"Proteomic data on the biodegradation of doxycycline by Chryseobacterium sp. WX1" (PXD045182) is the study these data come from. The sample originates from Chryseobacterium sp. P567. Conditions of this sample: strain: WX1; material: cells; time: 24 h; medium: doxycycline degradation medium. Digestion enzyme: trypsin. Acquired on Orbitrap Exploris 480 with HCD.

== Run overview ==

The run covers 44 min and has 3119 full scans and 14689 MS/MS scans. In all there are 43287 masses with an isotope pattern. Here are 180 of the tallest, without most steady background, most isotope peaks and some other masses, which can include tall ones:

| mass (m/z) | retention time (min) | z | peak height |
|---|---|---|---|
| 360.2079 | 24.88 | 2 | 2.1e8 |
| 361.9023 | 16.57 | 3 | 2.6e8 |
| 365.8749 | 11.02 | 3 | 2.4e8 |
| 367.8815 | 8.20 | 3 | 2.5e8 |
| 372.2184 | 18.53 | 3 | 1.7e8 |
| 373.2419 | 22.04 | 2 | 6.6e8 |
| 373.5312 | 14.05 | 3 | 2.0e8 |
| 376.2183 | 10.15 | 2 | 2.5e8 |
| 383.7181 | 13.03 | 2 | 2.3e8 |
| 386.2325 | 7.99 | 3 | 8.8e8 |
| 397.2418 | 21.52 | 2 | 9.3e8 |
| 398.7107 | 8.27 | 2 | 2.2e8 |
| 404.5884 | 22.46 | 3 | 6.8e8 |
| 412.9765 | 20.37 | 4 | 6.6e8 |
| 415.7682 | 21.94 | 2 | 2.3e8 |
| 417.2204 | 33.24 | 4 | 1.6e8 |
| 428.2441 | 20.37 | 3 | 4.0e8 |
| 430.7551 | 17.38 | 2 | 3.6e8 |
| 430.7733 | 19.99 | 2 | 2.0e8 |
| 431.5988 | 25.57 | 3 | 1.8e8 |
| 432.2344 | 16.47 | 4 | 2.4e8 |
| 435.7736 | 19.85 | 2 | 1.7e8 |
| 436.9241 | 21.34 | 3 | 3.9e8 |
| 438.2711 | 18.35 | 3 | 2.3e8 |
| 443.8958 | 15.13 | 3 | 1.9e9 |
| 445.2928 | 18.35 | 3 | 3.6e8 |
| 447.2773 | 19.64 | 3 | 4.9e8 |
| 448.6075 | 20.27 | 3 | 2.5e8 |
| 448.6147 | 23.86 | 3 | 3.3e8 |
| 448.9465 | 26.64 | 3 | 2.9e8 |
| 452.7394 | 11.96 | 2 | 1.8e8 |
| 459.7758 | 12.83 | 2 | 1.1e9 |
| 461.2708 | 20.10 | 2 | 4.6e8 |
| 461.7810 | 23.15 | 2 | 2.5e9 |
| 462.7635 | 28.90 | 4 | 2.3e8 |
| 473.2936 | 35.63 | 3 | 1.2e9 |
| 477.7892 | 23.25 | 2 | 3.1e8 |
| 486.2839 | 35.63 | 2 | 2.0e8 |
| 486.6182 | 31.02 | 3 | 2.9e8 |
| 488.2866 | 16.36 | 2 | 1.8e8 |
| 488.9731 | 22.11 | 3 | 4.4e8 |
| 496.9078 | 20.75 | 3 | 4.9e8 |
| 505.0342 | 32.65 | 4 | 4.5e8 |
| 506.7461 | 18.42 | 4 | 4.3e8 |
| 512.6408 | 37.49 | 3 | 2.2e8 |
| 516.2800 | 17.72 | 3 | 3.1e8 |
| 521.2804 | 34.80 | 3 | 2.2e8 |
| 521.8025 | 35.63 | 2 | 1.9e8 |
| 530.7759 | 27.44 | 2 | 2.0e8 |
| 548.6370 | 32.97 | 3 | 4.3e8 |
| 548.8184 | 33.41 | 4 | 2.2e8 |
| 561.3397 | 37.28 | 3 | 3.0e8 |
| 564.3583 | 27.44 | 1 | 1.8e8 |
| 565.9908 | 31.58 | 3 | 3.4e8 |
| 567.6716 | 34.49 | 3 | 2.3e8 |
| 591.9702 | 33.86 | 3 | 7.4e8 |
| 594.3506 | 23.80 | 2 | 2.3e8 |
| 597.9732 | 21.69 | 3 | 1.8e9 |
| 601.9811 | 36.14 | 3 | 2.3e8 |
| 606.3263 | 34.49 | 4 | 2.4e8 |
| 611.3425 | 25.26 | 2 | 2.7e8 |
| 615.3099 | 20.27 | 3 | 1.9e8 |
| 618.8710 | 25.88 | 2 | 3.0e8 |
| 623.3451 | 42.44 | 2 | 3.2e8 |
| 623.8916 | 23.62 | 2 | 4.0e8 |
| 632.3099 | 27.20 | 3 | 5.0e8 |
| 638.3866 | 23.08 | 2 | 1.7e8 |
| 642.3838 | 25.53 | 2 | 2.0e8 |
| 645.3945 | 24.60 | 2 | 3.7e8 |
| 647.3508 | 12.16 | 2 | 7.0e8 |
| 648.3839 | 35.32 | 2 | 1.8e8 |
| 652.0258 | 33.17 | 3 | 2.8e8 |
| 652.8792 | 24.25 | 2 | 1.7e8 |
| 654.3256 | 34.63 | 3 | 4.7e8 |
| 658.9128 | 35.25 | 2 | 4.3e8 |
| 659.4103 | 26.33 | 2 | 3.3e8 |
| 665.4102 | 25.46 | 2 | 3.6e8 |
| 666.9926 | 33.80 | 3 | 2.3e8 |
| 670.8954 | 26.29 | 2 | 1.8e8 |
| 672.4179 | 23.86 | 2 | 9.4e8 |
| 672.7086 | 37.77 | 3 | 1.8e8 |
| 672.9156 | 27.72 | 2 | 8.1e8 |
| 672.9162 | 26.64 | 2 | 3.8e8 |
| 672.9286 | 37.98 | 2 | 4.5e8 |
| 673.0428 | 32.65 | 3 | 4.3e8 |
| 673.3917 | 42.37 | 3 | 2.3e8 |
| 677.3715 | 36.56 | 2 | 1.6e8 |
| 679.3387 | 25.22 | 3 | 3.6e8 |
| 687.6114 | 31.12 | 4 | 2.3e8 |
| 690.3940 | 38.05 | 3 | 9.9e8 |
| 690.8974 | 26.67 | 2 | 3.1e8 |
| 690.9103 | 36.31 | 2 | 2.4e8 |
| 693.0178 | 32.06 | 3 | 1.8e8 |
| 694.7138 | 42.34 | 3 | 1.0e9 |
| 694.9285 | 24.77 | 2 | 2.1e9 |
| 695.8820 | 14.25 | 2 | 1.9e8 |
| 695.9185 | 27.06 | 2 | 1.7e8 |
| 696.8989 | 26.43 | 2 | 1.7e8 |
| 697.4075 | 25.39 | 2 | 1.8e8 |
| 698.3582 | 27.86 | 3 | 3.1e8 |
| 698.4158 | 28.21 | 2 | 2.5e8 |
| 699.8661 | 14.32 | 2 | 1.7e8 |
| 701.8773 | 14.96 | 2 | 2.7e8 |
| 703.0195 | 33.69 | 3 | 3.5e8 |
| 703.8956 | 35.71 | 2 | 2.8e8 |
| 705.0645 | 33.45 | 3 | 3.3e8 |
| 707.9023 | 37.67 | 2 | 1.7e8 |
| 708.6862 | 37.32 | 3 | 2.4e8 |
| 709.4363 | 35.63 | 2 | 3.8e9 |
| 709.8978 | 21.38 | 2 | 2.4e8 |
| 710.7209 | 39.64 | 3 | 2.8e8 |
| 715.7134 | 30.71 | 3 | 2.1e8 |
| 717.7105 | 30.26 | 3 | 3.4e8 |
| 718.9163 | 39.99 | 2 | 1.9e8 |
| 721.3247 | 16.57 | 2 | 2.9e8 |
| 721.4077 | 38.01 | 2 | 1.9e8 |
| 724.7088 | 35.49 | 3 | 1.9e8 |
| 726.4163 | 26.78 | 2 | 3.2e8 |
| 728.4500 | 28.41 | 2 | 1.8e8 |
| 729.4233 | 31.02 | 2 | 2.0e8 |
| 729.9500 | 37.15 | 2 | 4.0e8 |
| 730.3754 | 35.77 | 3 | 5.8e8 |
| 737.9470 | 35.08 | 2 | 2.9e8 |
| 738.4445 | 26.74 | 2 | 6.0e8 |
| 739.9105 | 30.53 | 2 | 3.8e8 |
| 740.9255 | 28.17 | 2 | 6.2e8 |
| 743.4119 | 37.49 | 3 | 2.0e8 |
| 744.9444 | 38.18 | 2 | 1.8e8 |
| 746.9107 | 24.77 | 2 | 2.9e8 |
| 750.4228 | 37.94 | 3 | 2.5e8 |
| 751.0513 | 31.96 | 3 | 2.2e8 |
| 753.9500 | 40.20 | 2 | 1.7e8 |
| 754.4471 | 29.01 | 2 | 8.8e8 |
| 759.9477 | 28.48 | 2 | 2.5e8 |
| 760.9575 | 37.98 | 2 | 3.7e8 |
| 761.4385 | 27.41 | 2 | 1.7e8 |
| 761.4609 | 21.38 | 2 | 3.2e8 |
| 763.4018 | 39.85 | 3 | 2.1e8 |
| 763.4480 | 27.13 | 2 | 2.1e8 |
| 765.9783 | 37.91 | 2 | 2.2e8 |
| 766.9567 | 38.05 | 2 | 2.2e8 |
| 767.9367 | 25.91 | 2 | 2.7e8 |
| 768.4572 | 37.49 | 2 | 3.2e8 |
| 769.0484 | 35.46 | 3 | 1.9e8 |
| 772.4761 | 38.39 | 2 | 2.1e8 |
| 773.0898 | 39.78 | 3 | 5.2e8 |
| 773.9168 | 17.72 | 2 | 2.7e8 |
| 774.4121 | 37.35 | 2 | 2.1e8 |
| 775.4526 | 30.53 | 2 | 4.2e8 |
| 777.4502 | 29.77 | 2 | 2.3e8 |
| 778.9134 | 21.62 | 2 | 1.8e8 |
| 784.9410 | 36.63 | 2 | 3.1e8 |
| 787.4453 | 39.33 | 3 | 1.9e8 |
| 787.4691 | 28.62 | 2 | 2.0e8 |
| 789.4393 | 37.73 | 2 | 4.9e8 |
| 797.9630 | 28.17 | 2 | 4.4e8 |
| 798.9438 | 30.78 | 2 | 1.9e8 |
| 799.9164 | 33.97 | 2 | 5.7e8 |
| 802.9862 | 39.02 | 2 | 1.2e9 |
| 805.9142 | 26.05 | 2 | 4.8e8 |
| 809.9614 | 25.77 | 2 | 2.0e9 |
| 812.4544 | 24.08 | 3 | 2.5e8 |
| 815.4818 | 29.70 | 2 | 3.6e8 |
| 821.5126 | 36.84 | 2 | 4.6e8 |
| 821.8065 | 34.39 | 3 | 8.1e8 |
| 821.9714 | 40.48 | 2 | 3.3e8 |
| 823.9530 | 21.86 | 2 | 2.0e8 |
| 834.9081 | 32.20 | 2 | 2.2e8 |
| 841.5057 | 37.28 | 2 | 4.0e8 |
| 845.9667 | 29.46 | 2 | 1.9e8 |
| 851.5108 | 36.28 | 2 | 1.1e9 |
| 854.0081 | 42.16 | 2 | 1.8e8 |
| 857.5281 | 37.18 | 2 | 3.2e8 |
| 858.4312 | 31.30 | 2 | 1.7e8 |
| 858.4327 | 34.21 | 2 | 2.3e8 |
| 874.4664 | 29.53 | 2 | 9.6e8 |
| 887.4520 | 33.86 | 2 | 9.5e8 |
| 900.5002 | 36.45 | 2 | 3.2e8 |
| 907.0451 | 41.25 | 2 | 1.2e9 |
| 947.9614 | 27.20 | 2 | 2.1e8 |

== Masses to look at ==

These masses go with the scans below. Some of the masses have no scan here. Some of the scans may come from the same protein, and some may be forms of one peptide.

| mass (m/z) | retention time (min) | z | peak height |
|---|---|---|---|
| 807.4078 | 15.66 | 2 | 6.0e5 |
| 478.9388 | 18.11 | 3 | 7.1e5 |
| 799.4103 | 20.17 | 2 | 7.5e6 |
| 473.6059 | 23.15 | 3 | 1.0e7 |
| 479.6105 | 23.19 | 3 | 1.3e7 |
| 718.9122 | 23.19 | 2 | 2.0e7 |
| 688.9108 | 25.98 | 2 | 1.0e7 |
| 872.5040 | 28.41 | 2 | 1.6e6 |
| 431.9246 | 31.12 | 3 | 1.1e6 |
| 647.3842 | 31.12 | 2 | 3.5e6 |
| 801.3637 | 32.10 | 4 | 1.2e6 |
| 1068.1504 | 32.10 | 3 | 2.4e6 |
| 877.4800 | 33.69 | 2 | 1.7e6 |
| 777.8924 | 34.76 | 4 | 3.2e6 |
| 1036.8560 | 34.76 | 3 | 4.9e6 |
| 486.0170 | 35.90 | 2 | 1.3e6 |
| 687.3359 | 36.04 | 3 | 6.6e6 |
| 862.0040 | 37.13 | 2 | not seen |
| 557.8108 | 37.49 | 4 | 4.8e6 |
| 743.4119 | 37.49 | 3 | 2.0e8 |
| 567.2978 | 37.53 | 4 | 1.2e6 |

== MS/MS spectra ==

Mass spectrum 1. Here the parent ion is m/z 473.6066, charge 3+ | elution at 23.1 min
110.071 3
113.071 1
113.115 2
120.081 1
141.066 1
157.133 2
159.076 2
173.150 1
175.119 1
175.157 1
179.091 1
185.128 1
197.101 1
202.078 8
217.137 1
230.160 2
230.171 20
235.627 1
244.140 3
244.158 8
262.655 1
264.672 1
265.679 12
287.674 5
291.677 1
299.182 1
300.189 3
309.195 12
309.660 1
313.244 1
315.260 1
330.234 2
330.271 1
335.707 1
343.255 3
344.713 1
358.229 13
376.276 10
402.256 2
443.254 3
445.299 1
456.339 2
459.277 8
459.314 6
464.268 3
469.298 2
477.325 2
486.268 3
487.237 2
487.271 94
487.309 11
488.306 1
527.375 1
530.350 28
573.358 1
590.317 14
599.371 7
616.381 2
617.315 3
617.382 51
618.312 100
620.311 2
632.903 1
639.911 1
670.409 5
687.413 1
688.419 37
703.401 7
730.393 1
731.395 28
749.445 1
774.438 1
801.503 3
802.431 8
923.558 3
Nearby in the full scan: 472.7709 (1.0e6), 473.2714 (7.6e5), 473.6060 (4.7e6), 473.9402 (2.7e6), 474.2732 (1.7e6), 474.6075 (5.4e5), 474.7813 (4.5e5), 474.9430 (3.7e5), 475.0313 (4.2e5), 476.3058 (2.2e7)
Annotated peaks:
141.07  internal AS-H2O
157.13  internal IA-CO
159.08  internal AS
185.13  internal IA
230.16  y2++
230.17  intact tag
265.68  y3++
300.19  y4-H2O++
309.20  y4++
330.23  a1
335.71  y5-H2O++
344.71  y5++
358.23  b1
376.28  y1
459.28  a2
459.31  y2
487.27  b2
530.35  y3
590.32  a3
599.37  y4-H2O
617.38  y4
618.31  b3
670.41  y5-H2O
688.42  y5
703.40  a4
731.40  b4
774.44  a5
801.50  y6
802.43  b5
Best hit: (tmt)-QEMIASAT(-h2o)K(tmt)
Reliability: 0.85
Competing matches: something else - 0.15
Source protein: SIMPL domain-containing protein (EU348_19810, A0A411DSE7, Chryseobacterium indologenes)

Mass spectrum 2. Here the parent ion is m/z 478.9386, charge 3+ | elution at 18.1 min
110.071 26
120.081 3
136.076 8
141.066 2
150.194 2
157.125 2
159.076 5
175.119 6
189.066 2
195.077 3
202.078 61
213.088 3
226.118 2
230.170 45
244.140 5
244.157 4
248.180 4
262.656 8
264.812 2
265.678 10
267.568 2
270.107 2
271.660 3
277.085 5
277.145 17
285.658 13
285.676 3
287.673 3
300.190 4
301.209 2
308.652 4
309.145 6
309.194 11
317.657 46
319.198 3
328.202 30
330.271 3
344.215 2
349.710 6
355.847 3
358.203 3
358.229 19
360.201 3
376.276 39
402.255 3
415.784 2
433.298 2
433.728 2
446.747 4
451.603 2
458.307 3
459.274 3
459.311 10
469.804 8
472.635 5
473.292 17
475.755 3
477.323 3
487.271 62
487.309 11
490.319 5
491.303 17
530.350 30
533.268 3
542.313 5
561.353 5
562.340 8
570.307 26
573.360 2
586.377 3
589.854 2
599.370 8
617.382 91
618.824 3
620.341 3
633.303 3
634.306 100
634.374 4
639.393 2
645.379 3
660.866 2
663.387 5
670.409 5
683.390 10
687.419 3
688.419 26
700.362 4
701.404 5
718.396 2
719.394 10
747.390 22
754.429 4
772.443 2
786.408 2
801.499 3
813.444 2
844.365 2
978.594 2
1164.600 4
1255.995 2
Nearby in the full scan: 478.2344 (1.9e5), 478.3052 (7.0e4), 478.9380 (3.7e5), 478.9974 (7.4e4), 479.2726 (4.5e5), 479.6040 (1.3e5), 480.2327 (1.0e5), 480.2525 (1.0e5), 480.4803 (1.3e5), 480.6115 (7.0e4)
Against scan 1, this peptide measures about 16.00 Da heavier. Shared peaks include scan 1's y1, y2, y3, y3++, y4, y4++, y5 and y6. Shifted by that mass: scan 1's b3 to 634.31, b4 to 747.39.
Annotated peaks:
141.07  internal AS-H2O
159.08  internal AS
230.17  intact tag
265.68  y3++
277.09  internal EM(ox)
300.19  y4-H2O++
309.19  y4++
358.23  b1
376.28  y1
459.27  a2
459.31  y2
487.27  b2
530.35  y3
570.31  b3-CH4SO
599.37  y4-H2O
617.38  y4
634.31  b3
670.41  y5-H2O
683.39  b4-CH4SO
688.42  y5
719.39  a4
747.39  b4
754.43  b5-CH4SO
801.50  y6
Best hit: (tmt)-QEM(ox)IASAT(-h2o)K(tmt)
Reliability: 0.75
Competing matches: (tmt)-QEM(ox)IAS(-h2o)ATK(tmt) - 0.05; something else - 0.20
Same sequence; the site is what is uncertain.
Source protein: SIMPL domain-containing protein (EU348_19810, A0A411DSE7, Chryseobacterium indologenes)

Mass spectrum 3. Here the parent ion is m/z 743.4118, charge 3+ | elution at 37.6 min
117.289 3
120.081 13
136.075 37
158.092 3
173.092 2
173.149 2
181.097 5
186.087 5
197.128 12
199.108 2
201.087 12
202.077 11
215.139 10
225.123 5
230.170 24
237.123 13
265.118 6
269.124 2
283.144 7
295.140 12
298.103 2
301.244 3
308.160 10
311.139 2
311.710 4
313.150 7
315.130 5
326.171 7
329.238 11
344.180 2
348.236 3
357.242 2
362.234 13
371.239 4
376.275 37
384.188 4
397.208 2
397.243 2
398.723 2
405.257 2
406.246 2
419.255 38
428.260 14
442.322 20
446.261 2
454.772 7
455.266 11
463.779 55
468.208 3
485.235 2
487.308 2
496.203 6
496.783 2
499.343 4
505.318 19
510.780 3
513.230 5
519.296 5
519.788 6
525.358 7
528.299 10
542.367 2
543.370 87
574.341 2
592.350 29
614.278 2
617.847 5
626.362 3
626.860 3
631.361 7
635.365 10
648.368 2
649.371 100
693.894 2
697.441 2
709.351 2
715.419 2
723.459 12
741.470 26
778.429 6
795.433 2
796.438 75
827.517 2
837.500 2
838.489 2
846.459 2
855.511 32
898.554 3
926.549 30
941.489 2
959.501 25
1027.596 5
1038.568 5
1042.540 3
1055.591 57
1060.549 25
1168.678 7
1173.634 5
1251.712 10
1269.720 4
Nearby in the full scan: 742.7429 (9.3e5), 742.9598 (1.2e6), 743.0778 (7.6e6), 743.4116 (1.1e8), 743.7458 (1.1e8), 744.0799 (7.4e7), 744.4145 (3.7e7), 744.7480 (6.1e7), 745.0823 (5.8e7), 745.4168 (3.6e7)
Annotated peaks:
120.08  imm F
136.08  imm Y
158.09  internal NA-CO
173.09  internal AE-CO
181.10  internal TP-H2O
186.09  internal NA
197.13  internal IT-H2O
199.11  internal TP
201.09  internal AE
215.14  internal IT
230.17  intact tag
237.12  internal TY-CO
265.12  internal TY
283.14  internal YF-CO
295.14  internal PTN-H2O
301.24  a1
311.14  internal YF
313.15  internal PTN
315.13  internal NAE
326.17  internal EIT-H2O
329.24  b1
344.18  internal EIT
376.28  y1
384.19  internal PTNA
398.72  y5++
442.32  b2
487.31  y2-H2O
505.32  y2
513.23  internal PTNAE
525.36  b3-H2O
543.37  b3
574.34  y3-H2O
592.35  y3
631.36  y4-H2O
649.37  y4
723.46  b5-H2O
741.47  b5
778.43  y5-H2O
796.44  y5
827.52  a6
837.50  b6-H2O
838.49  b6-NH3
855.51  b6
898.55  a7
926.55  b7
941.49  y6-H2O
959.50  y6
1027.60  a8
1038.57  b8-NH3
1042.54  y7-H2O
1055.59  b8
1060.55  y7
1168.68  b9
1173.63  y8
1251.71  b10-H2O
1269.72  b10
Best hit: (tmt)-VITPTNAEITYFGSEK(tmt)
Reliability: 0.99
Competing matches: -
Source protein: Cytochrome c oxidase accessory protein CcoG (ccoG, A0A411DLJ7, Chryseobacterium indologenes)

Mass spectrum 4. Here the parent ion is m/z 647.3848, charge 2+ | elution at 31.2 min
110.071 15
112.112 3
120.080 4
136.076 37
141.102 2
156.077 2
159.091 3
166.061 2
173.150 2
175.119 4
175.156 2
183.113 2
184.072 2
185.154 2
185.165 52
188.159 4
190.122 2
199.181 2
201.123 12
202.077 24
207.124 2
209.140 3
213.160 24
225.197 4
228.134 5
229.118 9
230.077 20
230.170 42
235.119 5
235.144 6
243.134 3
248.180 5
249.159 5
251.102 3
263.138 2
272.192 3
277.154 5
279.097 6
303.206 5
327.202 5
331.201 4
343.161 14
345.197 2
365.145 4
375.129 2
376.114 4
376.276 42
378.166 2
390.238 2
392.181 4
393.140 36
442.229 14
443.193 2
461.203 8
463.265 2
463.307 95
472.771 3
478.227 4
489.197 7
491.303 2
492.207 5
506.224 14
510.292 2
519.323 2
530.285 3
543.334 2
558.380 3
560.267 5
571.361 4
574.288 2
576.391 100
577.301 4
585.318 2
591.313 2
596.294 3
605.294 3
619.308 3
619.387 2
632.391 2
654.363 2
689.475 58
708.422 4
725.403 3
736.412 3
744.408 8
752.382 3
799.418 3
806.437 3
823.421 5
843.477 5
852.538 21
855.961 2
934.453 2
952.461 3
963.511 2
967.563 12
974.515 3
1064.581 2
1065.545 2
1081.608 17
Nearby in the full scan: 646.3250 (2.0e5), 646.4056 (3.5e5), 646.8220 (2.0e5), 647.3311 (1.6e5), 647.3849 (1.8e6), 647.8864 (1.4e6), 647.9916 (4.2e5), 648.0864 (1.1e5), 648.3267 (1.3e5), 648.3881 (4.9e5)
Annotated peaks:
136.08  imm Y
183.11  internal LS-H2O
185.17  a2
201.12  internal LS
213.16  b2
228.13  internal IN
230.08  internal ND
230.17  intact tag
249.16  internal YL-CO
251.10  internal DY-CO
277.15  internal YL
279.10  internal DY
327.20  b3
343.16  internal IND
376.28  y1
390.24  internal YLL
392.18  internal DYL
393.14  internal NDY
442.23  b4
463.31  y2
506.22  internal INDY
558.38  y3-H2O
576.39  y3
577.30  a5
605.29  b5
689.48  y4
852.54  y5
967.56  y6
1064.58  y7-NH3
1081.61  y7
Best hit: VINDYLLSK(tmt)
Reliability: 0.99
Competing matches: -
Source protein: SIMPL domain-containing protein (EU348_19810, A0A411DSE7, Chryseobacterium indologenes)

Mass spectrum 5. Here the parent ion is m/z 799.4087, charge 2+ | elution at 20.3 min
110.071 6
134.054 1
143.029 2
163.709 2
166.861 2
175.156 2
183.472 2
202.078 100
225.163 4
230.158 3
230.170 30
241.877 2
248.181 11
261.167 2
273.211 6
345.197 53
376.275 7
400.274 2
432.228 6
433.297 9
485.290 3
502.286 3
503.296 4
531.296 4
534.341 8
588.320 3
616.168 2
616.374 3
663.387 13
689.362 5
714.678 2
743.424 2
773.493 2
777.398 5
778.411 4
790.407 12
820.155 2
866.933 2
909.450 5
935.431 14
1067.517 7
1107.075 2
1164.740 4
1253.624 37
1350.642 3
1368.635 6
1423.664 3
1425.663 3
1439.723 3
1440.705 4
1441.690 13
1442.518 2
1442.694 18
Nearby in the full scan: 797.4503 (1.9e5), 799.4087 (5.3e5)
Annotated peaks:
230.17  intact tag
345.20  b1
376.28  y1
432.23  b2
433.30  y2
503.30  a3
531.30  b3
534.34  y3
588.32  b4
663.39  y4
689.36  b5
778.41  y5
790.41  p-H2O++
909.45  y6
935.43  b7
1067.52  y8
1253.62  y10
Best hit: (tmt)-N(deam)SVGTMDETGK(tmt)
Reliability: 0.99
Competing matches: -
Source protein: Cytochrome c oxidase accessory protein CcoG (ccoG, A0A411DLJ7, Chryseobacterium indologenes)

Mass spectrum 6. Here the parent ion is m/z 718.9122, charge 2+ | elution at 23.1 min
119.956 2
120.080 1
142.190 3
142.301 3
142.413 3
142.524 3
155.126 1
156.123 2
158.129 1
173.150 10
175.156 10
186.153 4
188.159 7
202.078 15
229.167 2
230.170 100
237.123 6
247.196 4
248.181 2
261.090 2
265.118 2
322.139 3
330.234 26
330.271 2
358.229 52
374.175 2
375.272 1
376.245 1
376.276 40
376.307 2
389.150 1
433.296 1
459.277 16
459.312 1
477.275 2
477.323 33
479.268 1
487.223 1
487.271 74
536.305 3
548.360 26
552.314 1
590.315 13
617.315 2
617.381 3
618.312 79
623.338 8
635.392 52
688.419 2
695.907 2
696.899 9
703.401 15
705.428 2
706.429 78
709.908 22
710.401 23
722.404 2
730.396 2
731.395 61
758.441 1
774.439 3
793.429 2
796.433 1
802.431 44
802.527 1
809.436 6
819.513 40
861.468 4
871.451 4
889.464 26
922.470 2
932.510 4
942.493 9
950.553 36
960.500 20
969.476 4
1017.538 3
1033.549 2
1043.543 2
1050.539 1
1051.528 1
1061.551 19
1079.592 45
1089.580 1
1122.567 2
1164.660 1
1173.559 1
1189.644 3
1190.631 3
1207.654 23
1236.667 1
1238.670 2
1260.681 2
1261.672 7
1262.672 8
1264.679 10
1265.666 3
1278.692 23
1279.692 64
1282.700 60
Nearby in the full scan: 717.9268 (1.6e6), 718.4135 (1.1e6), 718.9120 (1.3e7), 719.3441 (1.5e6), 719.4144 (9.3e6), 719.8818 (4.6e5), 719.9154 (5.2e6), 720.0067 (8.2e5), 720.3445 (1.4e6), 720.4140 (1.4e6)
Against scan 1, this peptide measures about 18.01 Da heavier. Shared peaks include scan 1's b1, b2, b3, b4, b5 and y1. Shifted by that mass: that scan's y2 to 477.32, y3 to 548.36, y4 to 635.39, y5 to 706.43, y6 to 819.51.
Annotated peaks:
230.17  intact tag
261.09  internal EM
330.23  a1
358.23  b1
374.18  internal EMI
376.28  y1
459.28  a2
459.31  y2-H2O
477.32  y2
487.27  b2
548.36  y3
590.32  a3
617.38  y4-H2O
618.31  b3
635.39  y4
688.42  y5-H2O
703.40  a4
706.43  y5
709.91  p-H2O++
710.40  p-NH3++
731.40  b4
774.44  a5
802.43  b5
819.51  y6
861.47  a6
871.45  b6-H2O
889.46  b6
932.51  a7
942.49  b7-H2O
950.55  y7
960.50  b7
1033.55  a8
1043.54  b8-H2O
1061.55  b8
1079.59  y8
Best hit: (tmt)-QEMIASATK(tmt)
Reliability: 0.99
Competing matches: -
Source protein: SIMPL domain-containing protein (EU348_19810, A0A411DSE7, Chryseobacterium indologenes)

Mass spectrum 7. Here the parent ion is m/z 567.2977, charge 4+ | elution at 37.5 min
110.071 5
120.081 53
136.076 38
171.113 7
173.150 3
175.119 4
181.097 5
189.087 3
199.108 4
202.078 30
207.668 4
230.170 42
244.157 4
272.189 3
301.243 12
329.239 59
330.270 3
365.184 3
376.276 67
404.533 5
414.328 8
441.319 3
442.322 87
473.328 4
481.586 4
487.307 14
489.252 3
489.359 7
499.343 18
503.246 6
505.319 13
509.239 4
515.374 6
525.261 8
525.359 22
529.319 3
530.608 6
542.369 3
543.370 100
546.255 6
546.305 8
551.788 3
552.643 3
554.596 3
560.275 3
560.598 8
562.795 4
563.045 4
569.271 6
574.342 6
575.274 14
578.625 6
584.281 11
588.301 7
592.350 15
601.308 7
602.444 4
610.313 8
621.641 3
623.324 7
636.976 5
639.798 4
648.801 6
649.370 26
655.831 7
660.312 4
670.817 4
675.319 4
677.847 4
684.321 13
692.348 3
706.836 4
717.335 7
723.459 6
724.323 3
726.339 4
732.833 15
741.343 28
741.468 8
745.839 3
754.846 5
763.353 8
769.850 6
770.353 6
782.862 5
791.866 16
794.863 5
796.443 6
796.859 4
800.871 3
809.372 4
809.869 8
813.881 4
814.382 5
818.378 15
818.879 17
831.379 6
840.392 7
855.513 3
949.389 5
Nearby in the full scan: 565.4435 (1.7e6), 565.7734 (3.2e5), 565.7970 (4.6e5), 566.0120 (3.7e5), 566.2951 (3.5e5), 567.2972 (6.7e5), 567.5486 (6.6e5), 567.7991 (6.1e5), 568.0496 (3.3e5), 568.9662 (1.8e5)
Compared with scan 3, this peptide measures about 37.95 Da heavier. Shared peaks include that scan's b3, b5, b6, y1, y2, y3, y4 and y5.
Annotated peaks:
120.08  imm F
136.08  imm Y
171.11  internal TP-CO
181.10  internal TP-H2O
199.11  internal TP
230.17  intact tag
244.16  y2-H2O++
301.24  a1
329.24  b1
376.28  y1
414.33  a2
442.32  b2
487.31  y2-H2O
505.32  y2
515.37  a3
525.36  b3-H2O
543.37  b3
562.80  p-H2O++++
563.05  p-NH3++++
574.34  y3-H2O
592.35  y3
649.37  y4
670.82  y9++
723.46  b5-H2O
741.47  b5
754.85  y11-NH3++
763.35  y11++
796.44  y5
813.88  y12++
814.38  y12++ M+1
855.51  b6
Best hit: (tmt)-VITPTNAEITYFGSEK(tmt) with a calcium ion in place of two protons (+37.947 Da); the site is not settled
Reliability: 0.90
Competing matches: -
Source protein: Cytochrome c oxidase accessory protein CcoG (ccoG, A0A411DLJ7, Chryseobacterium indologenes)

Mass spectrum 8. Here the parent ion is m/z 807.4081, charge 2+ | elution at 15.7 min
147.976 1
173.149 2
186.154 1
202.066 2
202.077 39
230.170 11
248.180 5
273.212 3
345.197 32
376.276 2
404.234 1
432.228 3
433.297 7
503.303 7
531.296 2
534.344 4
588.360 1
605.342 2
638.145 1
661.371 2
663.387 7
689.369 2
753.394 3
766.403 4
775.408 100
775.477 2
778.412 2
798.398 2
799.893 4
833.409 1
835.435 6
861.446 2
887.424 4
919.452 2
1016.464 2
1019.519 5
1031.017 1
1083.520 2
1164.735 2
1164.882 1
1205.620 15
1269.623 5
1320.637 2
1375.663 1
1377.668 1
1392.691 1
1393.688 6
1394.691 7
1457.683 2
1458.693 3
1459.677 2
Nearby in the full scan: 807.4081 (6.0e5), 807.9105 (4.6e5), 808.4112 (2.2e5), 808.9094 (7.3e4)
Compared with scan 5, the neutral mass is about 16.00 Da heavier. Shared peaks include that scan's b2, b3, b5, y1, y2, y3, y4 and y5. Moved by the same mass: that scan's y8 to 1083.52, y10 to 1269.62.
Annotated peaks:
230.17  intact tag
345.20  b1
376.28  y1
404.23  a2
432.23  b2
433.30  y2
503.30  a3
531.30  b3
534.34  y3
661.37  a5
663.39  y4
689.37  b5
775.41  p-CH4SO++
778.41  y5
798.40  p-H2O++
861.45  y6-CH4SO
887.42  b7-CH4SO
1019.52  y8-CH4SO
1083.52  y8
1205.62  y10-CH4SO
1269.62  y10
Best hit: (tmt)-N(deam)SVGTM(ox)DETGK(tmt)
Reliability: 0.99
Competing matches: -
Source protein: Cytochrome c oxidase accessory protein CcoG (ccoG, A0A411DLJ7, Chryseobacterium indologenes)

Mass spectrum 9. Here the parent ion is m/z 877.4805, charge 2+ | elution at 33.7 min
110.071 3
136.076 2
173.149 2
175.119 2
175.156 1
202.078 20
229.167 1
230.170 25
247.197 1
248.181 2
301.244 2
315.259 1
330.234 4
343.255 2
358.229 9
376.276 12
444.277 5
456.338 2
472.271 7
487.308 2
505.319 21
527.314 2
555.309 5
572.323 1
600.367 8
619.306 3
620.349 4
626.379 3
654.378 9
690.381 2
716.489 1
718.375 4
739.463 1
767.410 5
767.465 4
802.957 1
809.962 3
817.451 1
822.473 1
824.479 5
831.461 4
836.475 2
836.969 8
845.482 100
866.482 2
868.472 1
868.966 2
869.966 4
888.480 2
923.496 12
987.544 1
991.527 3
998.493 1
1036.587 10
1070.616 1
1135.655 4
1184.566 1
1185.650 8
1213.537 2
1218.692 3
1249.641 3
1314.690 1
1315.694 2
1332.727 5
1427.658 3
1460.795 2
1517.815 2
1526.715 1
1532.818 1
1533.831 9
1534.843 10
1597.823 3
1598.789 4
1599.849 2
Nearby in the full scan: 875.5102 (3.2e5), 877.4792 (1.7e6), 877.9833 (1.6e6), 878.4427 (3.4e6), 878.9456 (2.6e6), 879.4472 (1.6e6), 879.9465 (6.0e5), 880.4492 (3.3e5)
Annotated peaks:
230.17  intact tag
330.23  a1
358.23  b1
376.28  y1
444.28  a2
472.27  b2
487.31  y2-H2O
505.32  y2
555.31  b3-CH4SO
619.31  b3
620.35  y3
654.38  b4-CH4SO
690.38  a4
718.38  b4
767.41  y4
767.47  b5-CH4SO
824.48  b6-CH4SO
831.46  b5
845.48  p-CH4SO++
866.48  y5
868.47  p-H2O++
868.97  p-NH3++
888.48  b6
923.50  y6
987.54  b7
1036.59  y7
1070.62  b8-CH4SO
1135.66  y8
1185.65  b9-CH4SO
1218.69  y9-CH4SO
1249.64  b9
1314.69  b10-CH4SO
1315.69  b10-CH4SO M+1
1332.73  y10-CH4SO
Best hit: (tmt)-QNM(ox)VIGVFDEK(tmt)
Reliability: 0.99
Competing matches: -
Source protein: Cytochrome c oxidase accessory protein CcoG (ccoG, A0A411DLJ7, Chryseobacterium indologenes)

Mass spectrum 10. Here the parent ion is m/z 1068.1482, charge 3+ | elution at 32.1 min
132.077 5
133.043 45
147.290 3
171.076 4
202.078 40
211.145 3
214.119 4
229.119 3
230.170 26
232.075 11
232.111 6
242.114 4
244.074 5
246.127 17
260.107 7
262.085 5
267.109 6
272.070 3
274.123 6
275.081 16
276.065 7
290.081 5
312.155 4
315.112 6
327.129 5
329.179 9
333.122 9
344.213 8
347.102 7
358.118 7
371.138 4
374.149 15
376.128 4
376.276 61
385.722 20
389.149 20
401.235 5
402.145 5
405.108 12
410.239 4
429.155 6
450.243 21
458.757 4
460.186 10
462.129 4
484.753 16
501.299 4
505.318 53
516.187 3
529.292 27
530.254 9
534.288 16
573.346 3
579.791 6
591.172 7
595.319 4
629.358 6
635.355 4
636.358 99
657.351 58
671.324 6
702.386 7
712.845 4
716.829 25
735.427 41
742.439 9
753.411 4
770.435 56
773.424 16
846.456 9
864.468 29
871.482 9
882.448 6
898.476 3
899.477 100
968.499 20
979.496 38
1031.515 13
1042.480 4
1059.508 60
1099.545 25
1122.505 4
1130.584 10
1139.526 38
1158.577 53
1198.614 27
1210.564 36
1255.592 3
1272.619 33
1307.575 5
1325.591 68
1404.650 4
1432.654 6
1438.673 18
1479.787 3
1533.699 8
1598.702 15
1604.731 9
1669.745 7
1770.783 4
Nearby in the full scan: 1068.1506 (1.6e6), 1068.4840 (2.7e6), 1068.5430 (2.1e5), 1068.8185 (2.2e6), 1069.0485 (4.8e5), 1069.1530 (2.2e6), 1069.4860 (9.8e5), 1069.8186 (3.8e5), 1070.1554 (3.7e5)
Annotated peaks:
133.04  imm C(cam)
214.12  internal VN
229.12  internal ID
230.17  intact tag
232.08  internal AC(cam)
232.11  internal C(cam)V-CO
244.07  internal C(cam)T-H2O
246.13  internal C(cam)I-CO
260.11  internal C(cam)V
262.09  internal C(cam)T
272.07  internal EC(cam)-H2O
274.12  internal C(cam)I
275.08  internal NC(cam)
276.07  internal C(cam)D
290.08  internal EC(cam)
315.11  internal C(cam)TA-H2O
333.12  internal C(cam)TA
344.21  b1
347.10  internal DAC(cam)
358.12  internal NC(cam)T-H2O
371.14  internal EC(cam)V-H2O
374.15  internal C(cam)VN
376.13  internal NC(cam)T
376.28  y1
389.15  internal EC(cam)V
401.24  b2
405.11  internal C(cam)DE
460.19  internal AC(cam)ID
462.13  internal DAC(cam)D
501.30  a3
505.32  y2
529.29  b3
629.36  a4
636.36  y3
657.35  b4
735.43  y4
742.44  a5
753.41  b5-NH3
770.44  b5
846.46  y5-H2O
864.47  y5
871.48  a6
882.45  b6-NH3
899.48  b6
979.50  y6
1031.52  a7
1042.48  b7-NH3
1059.51  b7
1122.51  y7-NH3
1130.58  a8
1139.53  y7
1158.58  b8
1210.56  y8
1255.59  b9-NH3
1272.62  b9
1307.58  y9-H2O
1325.59  y9
1404.65  a10
1432.65  b10
1438.67  y10
1533.70  b11
1598.70  y11
1604.73  b12
1669.75  y12
1770.78  y13
Best hit: (tmt)-NGQQLEC(cam)VNC(cam)TAC(cam)IDAC(cam)DEVMEK(tmt)
Reliability: 0.99
Competing matches: -
Source protein: Cytochrome c oxidase accessory protein CcoG (ccoG, A0A411DLJ7, Chryseobacterium indologenes)

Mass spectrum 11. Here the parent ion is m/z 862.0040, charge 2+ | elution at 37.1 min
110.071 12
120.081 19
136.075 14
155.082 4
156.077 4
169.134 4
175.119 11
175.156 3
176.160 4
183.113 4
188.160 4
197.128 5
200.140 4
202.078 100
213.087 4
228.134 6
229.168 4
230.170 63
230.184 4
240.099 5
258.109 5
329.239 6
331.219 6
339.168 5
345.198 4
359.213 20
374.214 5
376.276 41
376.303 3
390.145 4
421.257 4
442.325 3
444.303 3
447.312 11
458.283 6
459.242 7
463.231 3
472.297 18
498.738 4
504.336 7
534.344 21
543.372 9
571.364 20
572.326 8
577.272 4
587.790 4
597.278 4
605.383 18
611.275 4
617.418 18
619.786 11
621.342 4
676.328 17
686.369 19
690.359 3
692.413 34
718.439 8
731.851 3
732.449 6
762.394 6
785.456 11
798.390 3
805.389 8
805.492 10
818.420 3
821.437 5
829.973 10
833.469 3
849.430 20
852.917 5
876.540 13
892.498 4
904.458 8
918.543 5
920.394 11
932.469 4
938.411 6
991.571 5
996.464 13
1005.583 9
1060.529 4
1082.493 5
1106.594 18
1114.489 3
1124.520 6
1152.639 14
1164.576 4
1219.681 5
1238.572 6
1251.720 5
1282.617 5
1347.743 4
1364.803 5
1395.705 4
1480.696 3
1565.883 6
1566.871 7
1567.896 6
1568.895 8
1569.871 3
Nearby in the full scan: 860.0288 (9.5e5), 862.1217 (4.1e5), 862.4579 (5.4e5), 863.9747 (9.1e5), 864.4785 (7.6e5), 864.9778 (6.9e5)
Annotated peaks:
120.08  imm F
230.17  intact tag
331.22  a1
359.21  b1
376.28  y1
444.30  a2
472.30  b2
504.34  y2
543.37  a3
571.36  b3
617.42  y3
718.44  b4
732.45  y4
892.50  b6
918.54  y6
991.57  b7
1005.58  y7
1106.59  b8
1152.64  y8
1219.68  b9
1251.72  y9
1347.74  b10
1364.80  y10
Best hit: (tmt)-EIVFSSVDIQK(tmt)
Reliability: 0.99
Competing matches: -
Source protein: SIMPL domain-containing protein (EU348_19810, A0A411DSE7, Chryseobacterium indologenes)

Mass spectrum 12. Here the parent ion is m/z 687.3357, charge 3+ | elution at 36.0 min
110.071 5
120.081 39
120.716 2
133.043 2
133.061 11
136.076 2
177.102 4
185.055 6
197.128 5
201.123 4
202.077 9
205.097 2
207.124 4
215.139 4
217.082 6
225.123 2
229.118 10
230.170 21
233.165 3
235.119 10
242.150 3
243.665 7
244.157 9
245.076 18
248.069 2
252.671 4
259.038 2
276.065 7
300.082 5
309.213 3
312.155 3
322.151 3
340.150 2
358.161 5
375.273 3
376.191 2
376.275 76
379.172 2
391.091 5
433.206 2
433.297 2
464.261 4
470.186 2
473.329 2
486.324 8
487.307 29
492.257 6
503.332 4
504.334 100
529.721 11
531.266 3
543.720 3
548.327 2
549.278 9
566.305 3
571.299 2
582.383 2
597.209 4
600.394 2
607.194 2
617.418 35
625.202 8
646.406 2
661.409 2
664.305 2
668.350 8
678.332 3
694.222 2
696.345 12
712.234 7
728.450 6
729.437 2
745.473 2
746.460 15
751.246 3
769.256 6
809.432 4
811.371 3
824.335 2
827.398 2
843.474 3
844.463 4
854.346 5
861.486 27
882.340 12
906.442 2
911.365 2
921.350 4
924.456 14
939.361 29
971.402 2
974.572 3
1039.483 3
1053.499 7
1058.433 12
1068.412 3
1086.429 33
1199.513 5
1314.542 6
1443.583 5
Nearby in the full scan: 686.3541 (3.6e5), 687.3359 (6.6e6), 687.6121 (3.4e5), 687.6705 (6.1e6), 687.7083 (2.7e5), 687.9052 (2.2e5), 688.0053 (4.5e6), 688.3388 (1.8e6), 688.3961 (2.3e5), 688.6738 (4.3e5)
Annotated peaks:
110.07  imm H
120.08  imm F
133.04  imm C(cam)
177.10  internal GF-CO
201.12  internal ID-CO
205.10  internal GF
207.12  internal PH-CO
217.08  internal DE-CO
229.12  internal ID
230.17  intact tag
235.12  internal PH
242.15  internal LQ
244.16  y2-NH3++
245.08  internal DE
248.07  a2
252.67  y2++
276.07  b2
309.21  y3++
322.15  internal PHS
340.15  internal IDE-H2O
358.16  internal IDE
376.28  y1
379.17  internal PHSG
391.09  b3
433.21  internal GFID
470.19  b9++
486.32  y2-H2O
487.31  y2-NH3
492.26  internal PHSGL
504.33  y2
543.72  b10++
549.28  internal PHSGLG
597.21  a5
600.39  y3-NH3
607.19  b5-H2O
617.42  y3
625.20  b5
694.22  b6-H2O
712.23  b6
728.45  y4-H2O
729.44  y4-NH3
746.46  y4
751.25  b7-H2O
769.26  b7
843.47  y5-H2O
844.46  y5-NH3
854.35  a8
861.49  y5
882.34  b8
911.37  a9
921.35  b9-H2O
939.36  b9
974.57  y6
1058.43  a10
1068.41  b10-H2O
1086.43  b10
1199.51  b11
1314.54  b12
1443.58  b13
Best hit: DC(cam)DPHSGLGFIDELQK(tmt)
Reliability: 0.99
Competing matches: -
Source protein: 2,3-bisphosphoglycerate-independent phosphoglycerate mutase (gpmI, A0A411DTC7, Chryseobacterium indologenes)

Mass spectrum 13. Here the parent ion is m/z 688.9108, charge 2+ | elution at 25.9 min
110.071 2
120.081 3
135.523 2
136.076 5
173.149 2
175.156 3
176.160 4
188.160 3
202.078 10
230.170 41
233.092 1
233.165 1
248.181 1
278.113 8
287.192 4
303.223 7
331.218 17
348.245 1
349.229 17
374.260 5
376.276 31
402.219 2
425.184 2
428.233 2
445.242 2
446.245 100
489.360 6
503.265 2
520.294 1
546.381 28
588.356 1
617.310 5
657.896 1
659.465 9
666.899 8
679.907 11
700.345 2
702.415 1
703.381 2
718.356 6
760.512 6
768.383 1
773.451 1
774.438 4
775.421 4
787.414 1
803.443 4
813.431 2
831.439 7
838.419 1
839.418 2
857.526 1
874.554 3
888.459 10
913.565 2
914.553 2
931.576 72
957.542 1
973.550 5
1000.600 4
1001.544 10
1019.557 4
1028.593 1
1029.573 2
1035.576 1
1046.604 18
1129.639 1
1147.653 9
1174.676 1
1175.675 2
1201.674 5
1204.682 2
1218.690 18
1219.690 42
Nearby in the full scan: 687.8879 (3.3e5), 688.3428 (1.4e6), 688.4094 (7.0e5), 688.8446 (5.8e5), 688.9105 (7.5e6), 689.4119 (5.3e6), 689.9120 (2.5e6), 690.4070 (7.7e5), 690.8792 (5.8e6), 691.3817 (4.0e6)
Annotated peaks:
230.17  intact tag
331.22  a1
376.28  y1
428.23  b2-H2O
446.25  b2
489.36  y2
503.27  b3
546.38  y3
617.31  b4
659.47  y4
679.91  p-H2O++
700.35  b5-H2O
718.36  b5
760.51  y5
803.44  a6
813.43  b6-H2O
831.44  b6
857.53  y6-NH3
874.55  y6
888.46  b7
913.57  y7-H2O
914.55  y7-NH3
931.58  y7
973.55  a8
1000.60  y8-H2O
1001.54  b8
Best hit: (tmt)-ESGNTIGIK(tmt)
Reliability: 0.70
Competing matches: something else - 0.30

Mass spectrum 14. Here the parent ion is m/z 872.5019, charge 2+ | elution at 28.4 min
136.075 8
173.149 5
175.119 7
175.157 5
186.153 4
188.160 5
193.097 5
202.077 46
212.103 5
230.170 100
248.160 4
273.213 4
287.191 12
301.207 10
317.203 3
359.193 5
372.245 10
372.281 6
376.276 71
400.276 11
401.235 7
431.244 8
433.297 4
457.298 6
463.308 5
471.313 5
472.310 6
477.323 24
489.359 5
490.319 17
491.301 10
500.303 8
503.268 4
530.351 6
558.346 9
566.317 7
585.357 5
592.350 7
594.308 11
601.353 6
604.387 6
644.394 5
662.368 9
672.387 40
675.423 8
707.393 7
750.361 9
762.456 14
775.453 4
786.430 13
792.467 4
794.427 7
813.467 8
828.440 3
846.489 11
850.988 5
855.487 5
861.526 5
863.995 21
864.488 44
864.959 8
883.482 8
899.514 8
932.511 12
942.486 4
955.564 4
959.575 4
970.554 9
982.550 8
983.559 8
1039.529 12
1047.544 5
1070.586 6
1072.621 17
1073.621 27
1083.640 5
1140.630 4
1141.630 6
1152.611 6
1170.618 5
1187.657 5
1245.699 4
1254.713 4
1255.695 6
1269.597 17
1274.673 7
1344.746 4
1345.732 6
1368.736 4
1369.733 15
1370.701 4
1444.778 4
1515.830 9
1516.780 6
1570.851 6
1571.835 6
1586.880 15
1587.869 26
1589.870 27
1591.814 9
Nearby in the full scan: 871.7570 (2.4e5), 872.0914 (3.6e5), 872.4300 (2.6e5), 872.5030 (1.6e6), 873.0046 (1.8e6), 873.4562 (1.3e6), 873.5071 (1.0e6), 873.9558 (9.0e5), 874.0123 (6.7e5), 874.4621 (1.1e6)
Annotated peaks:
230.17  intact tag
287.19  b1
372.28  a2
376.28  y1
400.28  b2
457.30  b3
491.30  y2
530.35  a4
558.35  b4
604.39  y3
644.39  a5
672.39  b5
675.42  y4
762.46  y5
855.49  a7
861.53  y6
864.00  p-NH3++
883.48  b7
982.55  b8
983.56  b8 M+1
1072.62  y8
1140.63  b10
1141.63  b10 M+1
1368.74  b12
Best hit: (tmt)-GLGTNPNVSAIDK(tmt)
Reliability: 0.99
Competing matches: -
Source protein: 2,3-bisphosphoglycerate-independent phosphoglycerate mutase (gpmI, A0A411DTC7, Chryseobacterium indologenes)

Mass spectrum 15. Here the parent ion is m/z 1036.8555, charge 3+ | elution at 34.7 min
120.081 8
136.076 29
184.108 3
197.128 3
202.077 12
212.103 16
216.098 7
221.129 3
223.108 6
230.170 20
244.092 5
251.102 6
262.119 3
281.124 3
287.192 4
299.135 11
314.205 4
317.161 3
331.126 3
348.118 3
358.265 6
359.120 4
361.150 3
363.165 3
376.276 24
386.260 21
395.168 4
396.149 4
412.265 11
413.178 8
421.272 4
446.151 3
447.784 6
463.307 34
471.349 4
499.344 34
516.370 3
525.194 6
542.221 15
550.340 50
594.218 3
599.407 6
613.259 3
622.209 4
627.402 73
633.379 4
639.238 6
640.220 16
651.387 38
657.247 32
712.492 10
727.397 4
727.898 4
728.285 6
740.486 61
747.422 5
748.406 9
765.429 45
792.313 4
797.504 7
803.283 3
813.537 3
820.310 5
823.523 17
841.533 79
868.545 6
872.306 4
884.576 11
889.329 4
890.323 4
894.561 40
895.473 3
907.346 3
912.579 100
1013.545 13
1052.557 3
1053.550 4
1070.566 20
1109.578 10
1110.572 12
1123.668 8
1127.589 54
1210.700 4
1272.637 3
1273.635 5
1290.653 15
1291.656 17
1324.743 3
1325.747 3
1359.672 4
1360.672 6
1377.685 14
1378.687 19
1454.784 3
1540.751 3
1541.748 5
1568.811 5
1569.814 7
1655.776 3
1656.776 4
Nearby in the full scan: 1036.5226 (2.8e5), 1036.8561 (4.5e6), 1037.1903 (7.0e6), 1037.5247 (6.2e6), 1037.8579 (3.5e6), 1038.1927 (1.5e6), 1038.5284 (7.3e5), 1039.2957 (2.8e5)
Annotated peaks:
120.08  imm F
136.08  imm Y
184.11  internal PN-CO
212.10  internal PN
216.10  internal NT
223.11  internal YS-CO
230.17  intact tag
244.09  internal NE
251.10  internal YS
262.12  internal FN
281.12  internal PNS-H2O
287.19  b1
299.14  internal PNS
331.13  internal SNE
358.27  a2
359.12  internal NED
363.17  internal TFN
376.28  y1
386.26  b2
413.18  internal PNSN
446.15  internal SNED
463.31  y2
471.35  a3
499.34  b3
542.22  internal PNSNE
550.34  y3
599.41  a4
627.40  b4
633.38  y4-H2O
651.39  y4
657.25  internal PNSNED
712.49  a5
740.49  b5
747.42  y5-H2O
748.41  y5-NH3
765.43  y5
813.54  a6
823.52  b6-H2O
841.53  b6
884.58  a7
894.56  b7-H2O
895.47  y6-NH3
912.58  b7
1013.55  y7
1052.56  y8-H2O
1053.55  y8-NH3
1070.57  y8
1109.58  y9-H2O
1110.57  y9-NH3
1123.67  b9
1127.59  y9
1210.70  b10
1272.64  y10-H2O
1273.64  y10-NH3
1290.65  y10
1291.66  y10 M+1
1324.74  b11
1325.75  b11 M+1
1359.67  y11-H2O
1360.67  y11-H2O M+1
1377.69  y11
1378.69  y11 M+1
1540.75  y12
1541.75  y12 M+1
1568.81  b13
1569.81  b13 M+1
1655.78  y13
1656.78  y13 M+1
Best hit: (tmt)-GVIQITAPNSNEDYSYGGTFNTSSK(tmt)
Reliability: 0.99
Competing matches: -
Source protein: SIMPL domain-containing protein (EU348_19810, A0A411DSE7, Chryseobacterium indologenes)

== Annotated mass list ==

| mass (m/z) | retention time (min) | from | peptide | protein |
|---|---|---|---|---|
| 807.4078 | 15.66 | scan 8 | (tmt)-N(deam)SVGTM(ox)DETGK(tmt) | ccoG |
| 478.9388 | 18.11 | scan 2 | (tmt)-QEM(ox)IASAT(-h2o)K(tmt) (site uncertain) | SIMPL domain-containing protein (A0A411DSE7) |
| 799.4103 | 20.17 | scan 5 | (tmt)-N(deam)SVGTMDETGK(tmt) | ccoG |
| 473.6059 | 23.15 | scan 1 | (tmt)-QEMIASAT(-h2o)K(tmt) | SIMPL domain-containing protein (A0A411DSE7) |
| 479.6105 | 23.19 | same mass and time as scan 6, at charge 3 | (tmt)-QEMIASATK(tmt) | SIMPL domain-containing protein (A0A411DSE7) |
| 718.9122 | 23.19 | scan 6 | (tmt)-QEMIASATK(tmt) | SIMPL domain-containing protein (A0A411DSE7) |
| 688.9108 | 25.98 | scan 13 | (tmt)-ESGNTIGIK(tmt) (uncertain) | - |
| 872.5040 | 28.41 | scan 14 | (tmt)-GLGTNPNVSAIDK(tmt) | gpmI |
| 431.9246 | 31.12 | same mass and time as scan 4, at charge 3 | VINDYLLSK(tmt) | SIMPL domain-containing protein (A0A411DSE7) |
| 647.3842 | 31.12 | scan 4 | VINDYLLSK(tmt) | SIMPL domain-containing protein (A0A411DSE7) |
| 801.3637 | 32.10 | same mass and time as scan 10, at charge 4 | (tmt)-NGQQLEC(cam)VNC(cam)TAC(cam)IDAC(cam)DEVMEK(tmt) | ccoG |
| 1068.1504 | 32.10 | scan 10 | (tmt)-NGQQLEC(cam)VNC(cam)TAC(cam)IDAC(cam)DEVMEK(tmt) | ccoG |
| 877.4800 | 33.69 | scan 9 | (tmt)-QNM(ox)VIGVFDEK(tmt) | ccoG |
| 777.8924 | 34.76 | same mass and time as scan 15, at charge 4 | (tmt)-GVIQITAPNSNEDYSYGGTFNTSSK(tmt) | SIMPL domain-containing protein (A0A411DSE7) |
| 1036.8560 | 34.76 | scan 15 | (tmt)-GVIQITAPNSNEDYSYGGTFNTSSK(tmt) | SIMPL domain-containing protein (A0A411DSE7) |
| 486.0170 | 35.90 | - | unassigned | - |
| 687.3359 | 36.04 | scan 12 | DC(cam)DPHSGLGFIDELQK(tmt) | gpmI |
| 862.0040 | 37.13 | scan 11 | (tmt)-EIVFSSVDIQK(tmt) | SIMPL domain-containing protein (A0A411DSE7) |
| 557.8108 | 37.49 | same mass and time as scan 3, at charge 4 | (tmt)-VITPTNAEITYFGSEK(tmt) | ccoG |
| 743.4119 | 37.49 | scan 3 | (tmt)-VITPTNAEITYFGSEK(tmt) | ccoG |
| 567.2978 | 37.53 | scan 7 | (tmt)-VITPTNAEITYFGSEK(tmt) and a calcium ion in place of two protons (+37.947 Da), position not fixed by the fragments | ccoG |

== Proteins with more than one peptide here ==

- Scans 1, 2, 4, 6, 11 and 15: 4 peptides of SIMPL domain-containing protein (EU348_19810, A0A411DSE7, Chryseobacterium indologenes). These scans cover residues 77-85, 91-101, 171-179 and 205-229 of its 244 residues.
- Scans 3, 5, 7, 8, 9 and 10: 4 peptides of Cytochrome c oxidase accessory protein CcoG (ccoG, A0A411DLJ7, Chryseobacterium indologenes). These scans cover residues 20-30, 294-316, 409-424 and 451-461 of its 480 residues.
- Scans 12 and 14: 2 peptides of 2,3-bisphosphoglycerate-independent phosphoglycerate mutase (gpmI, A0A411DTC7, Chryseobacterium indologenes). These scans cover residues 14-26 and 154-169 of its 513 residues.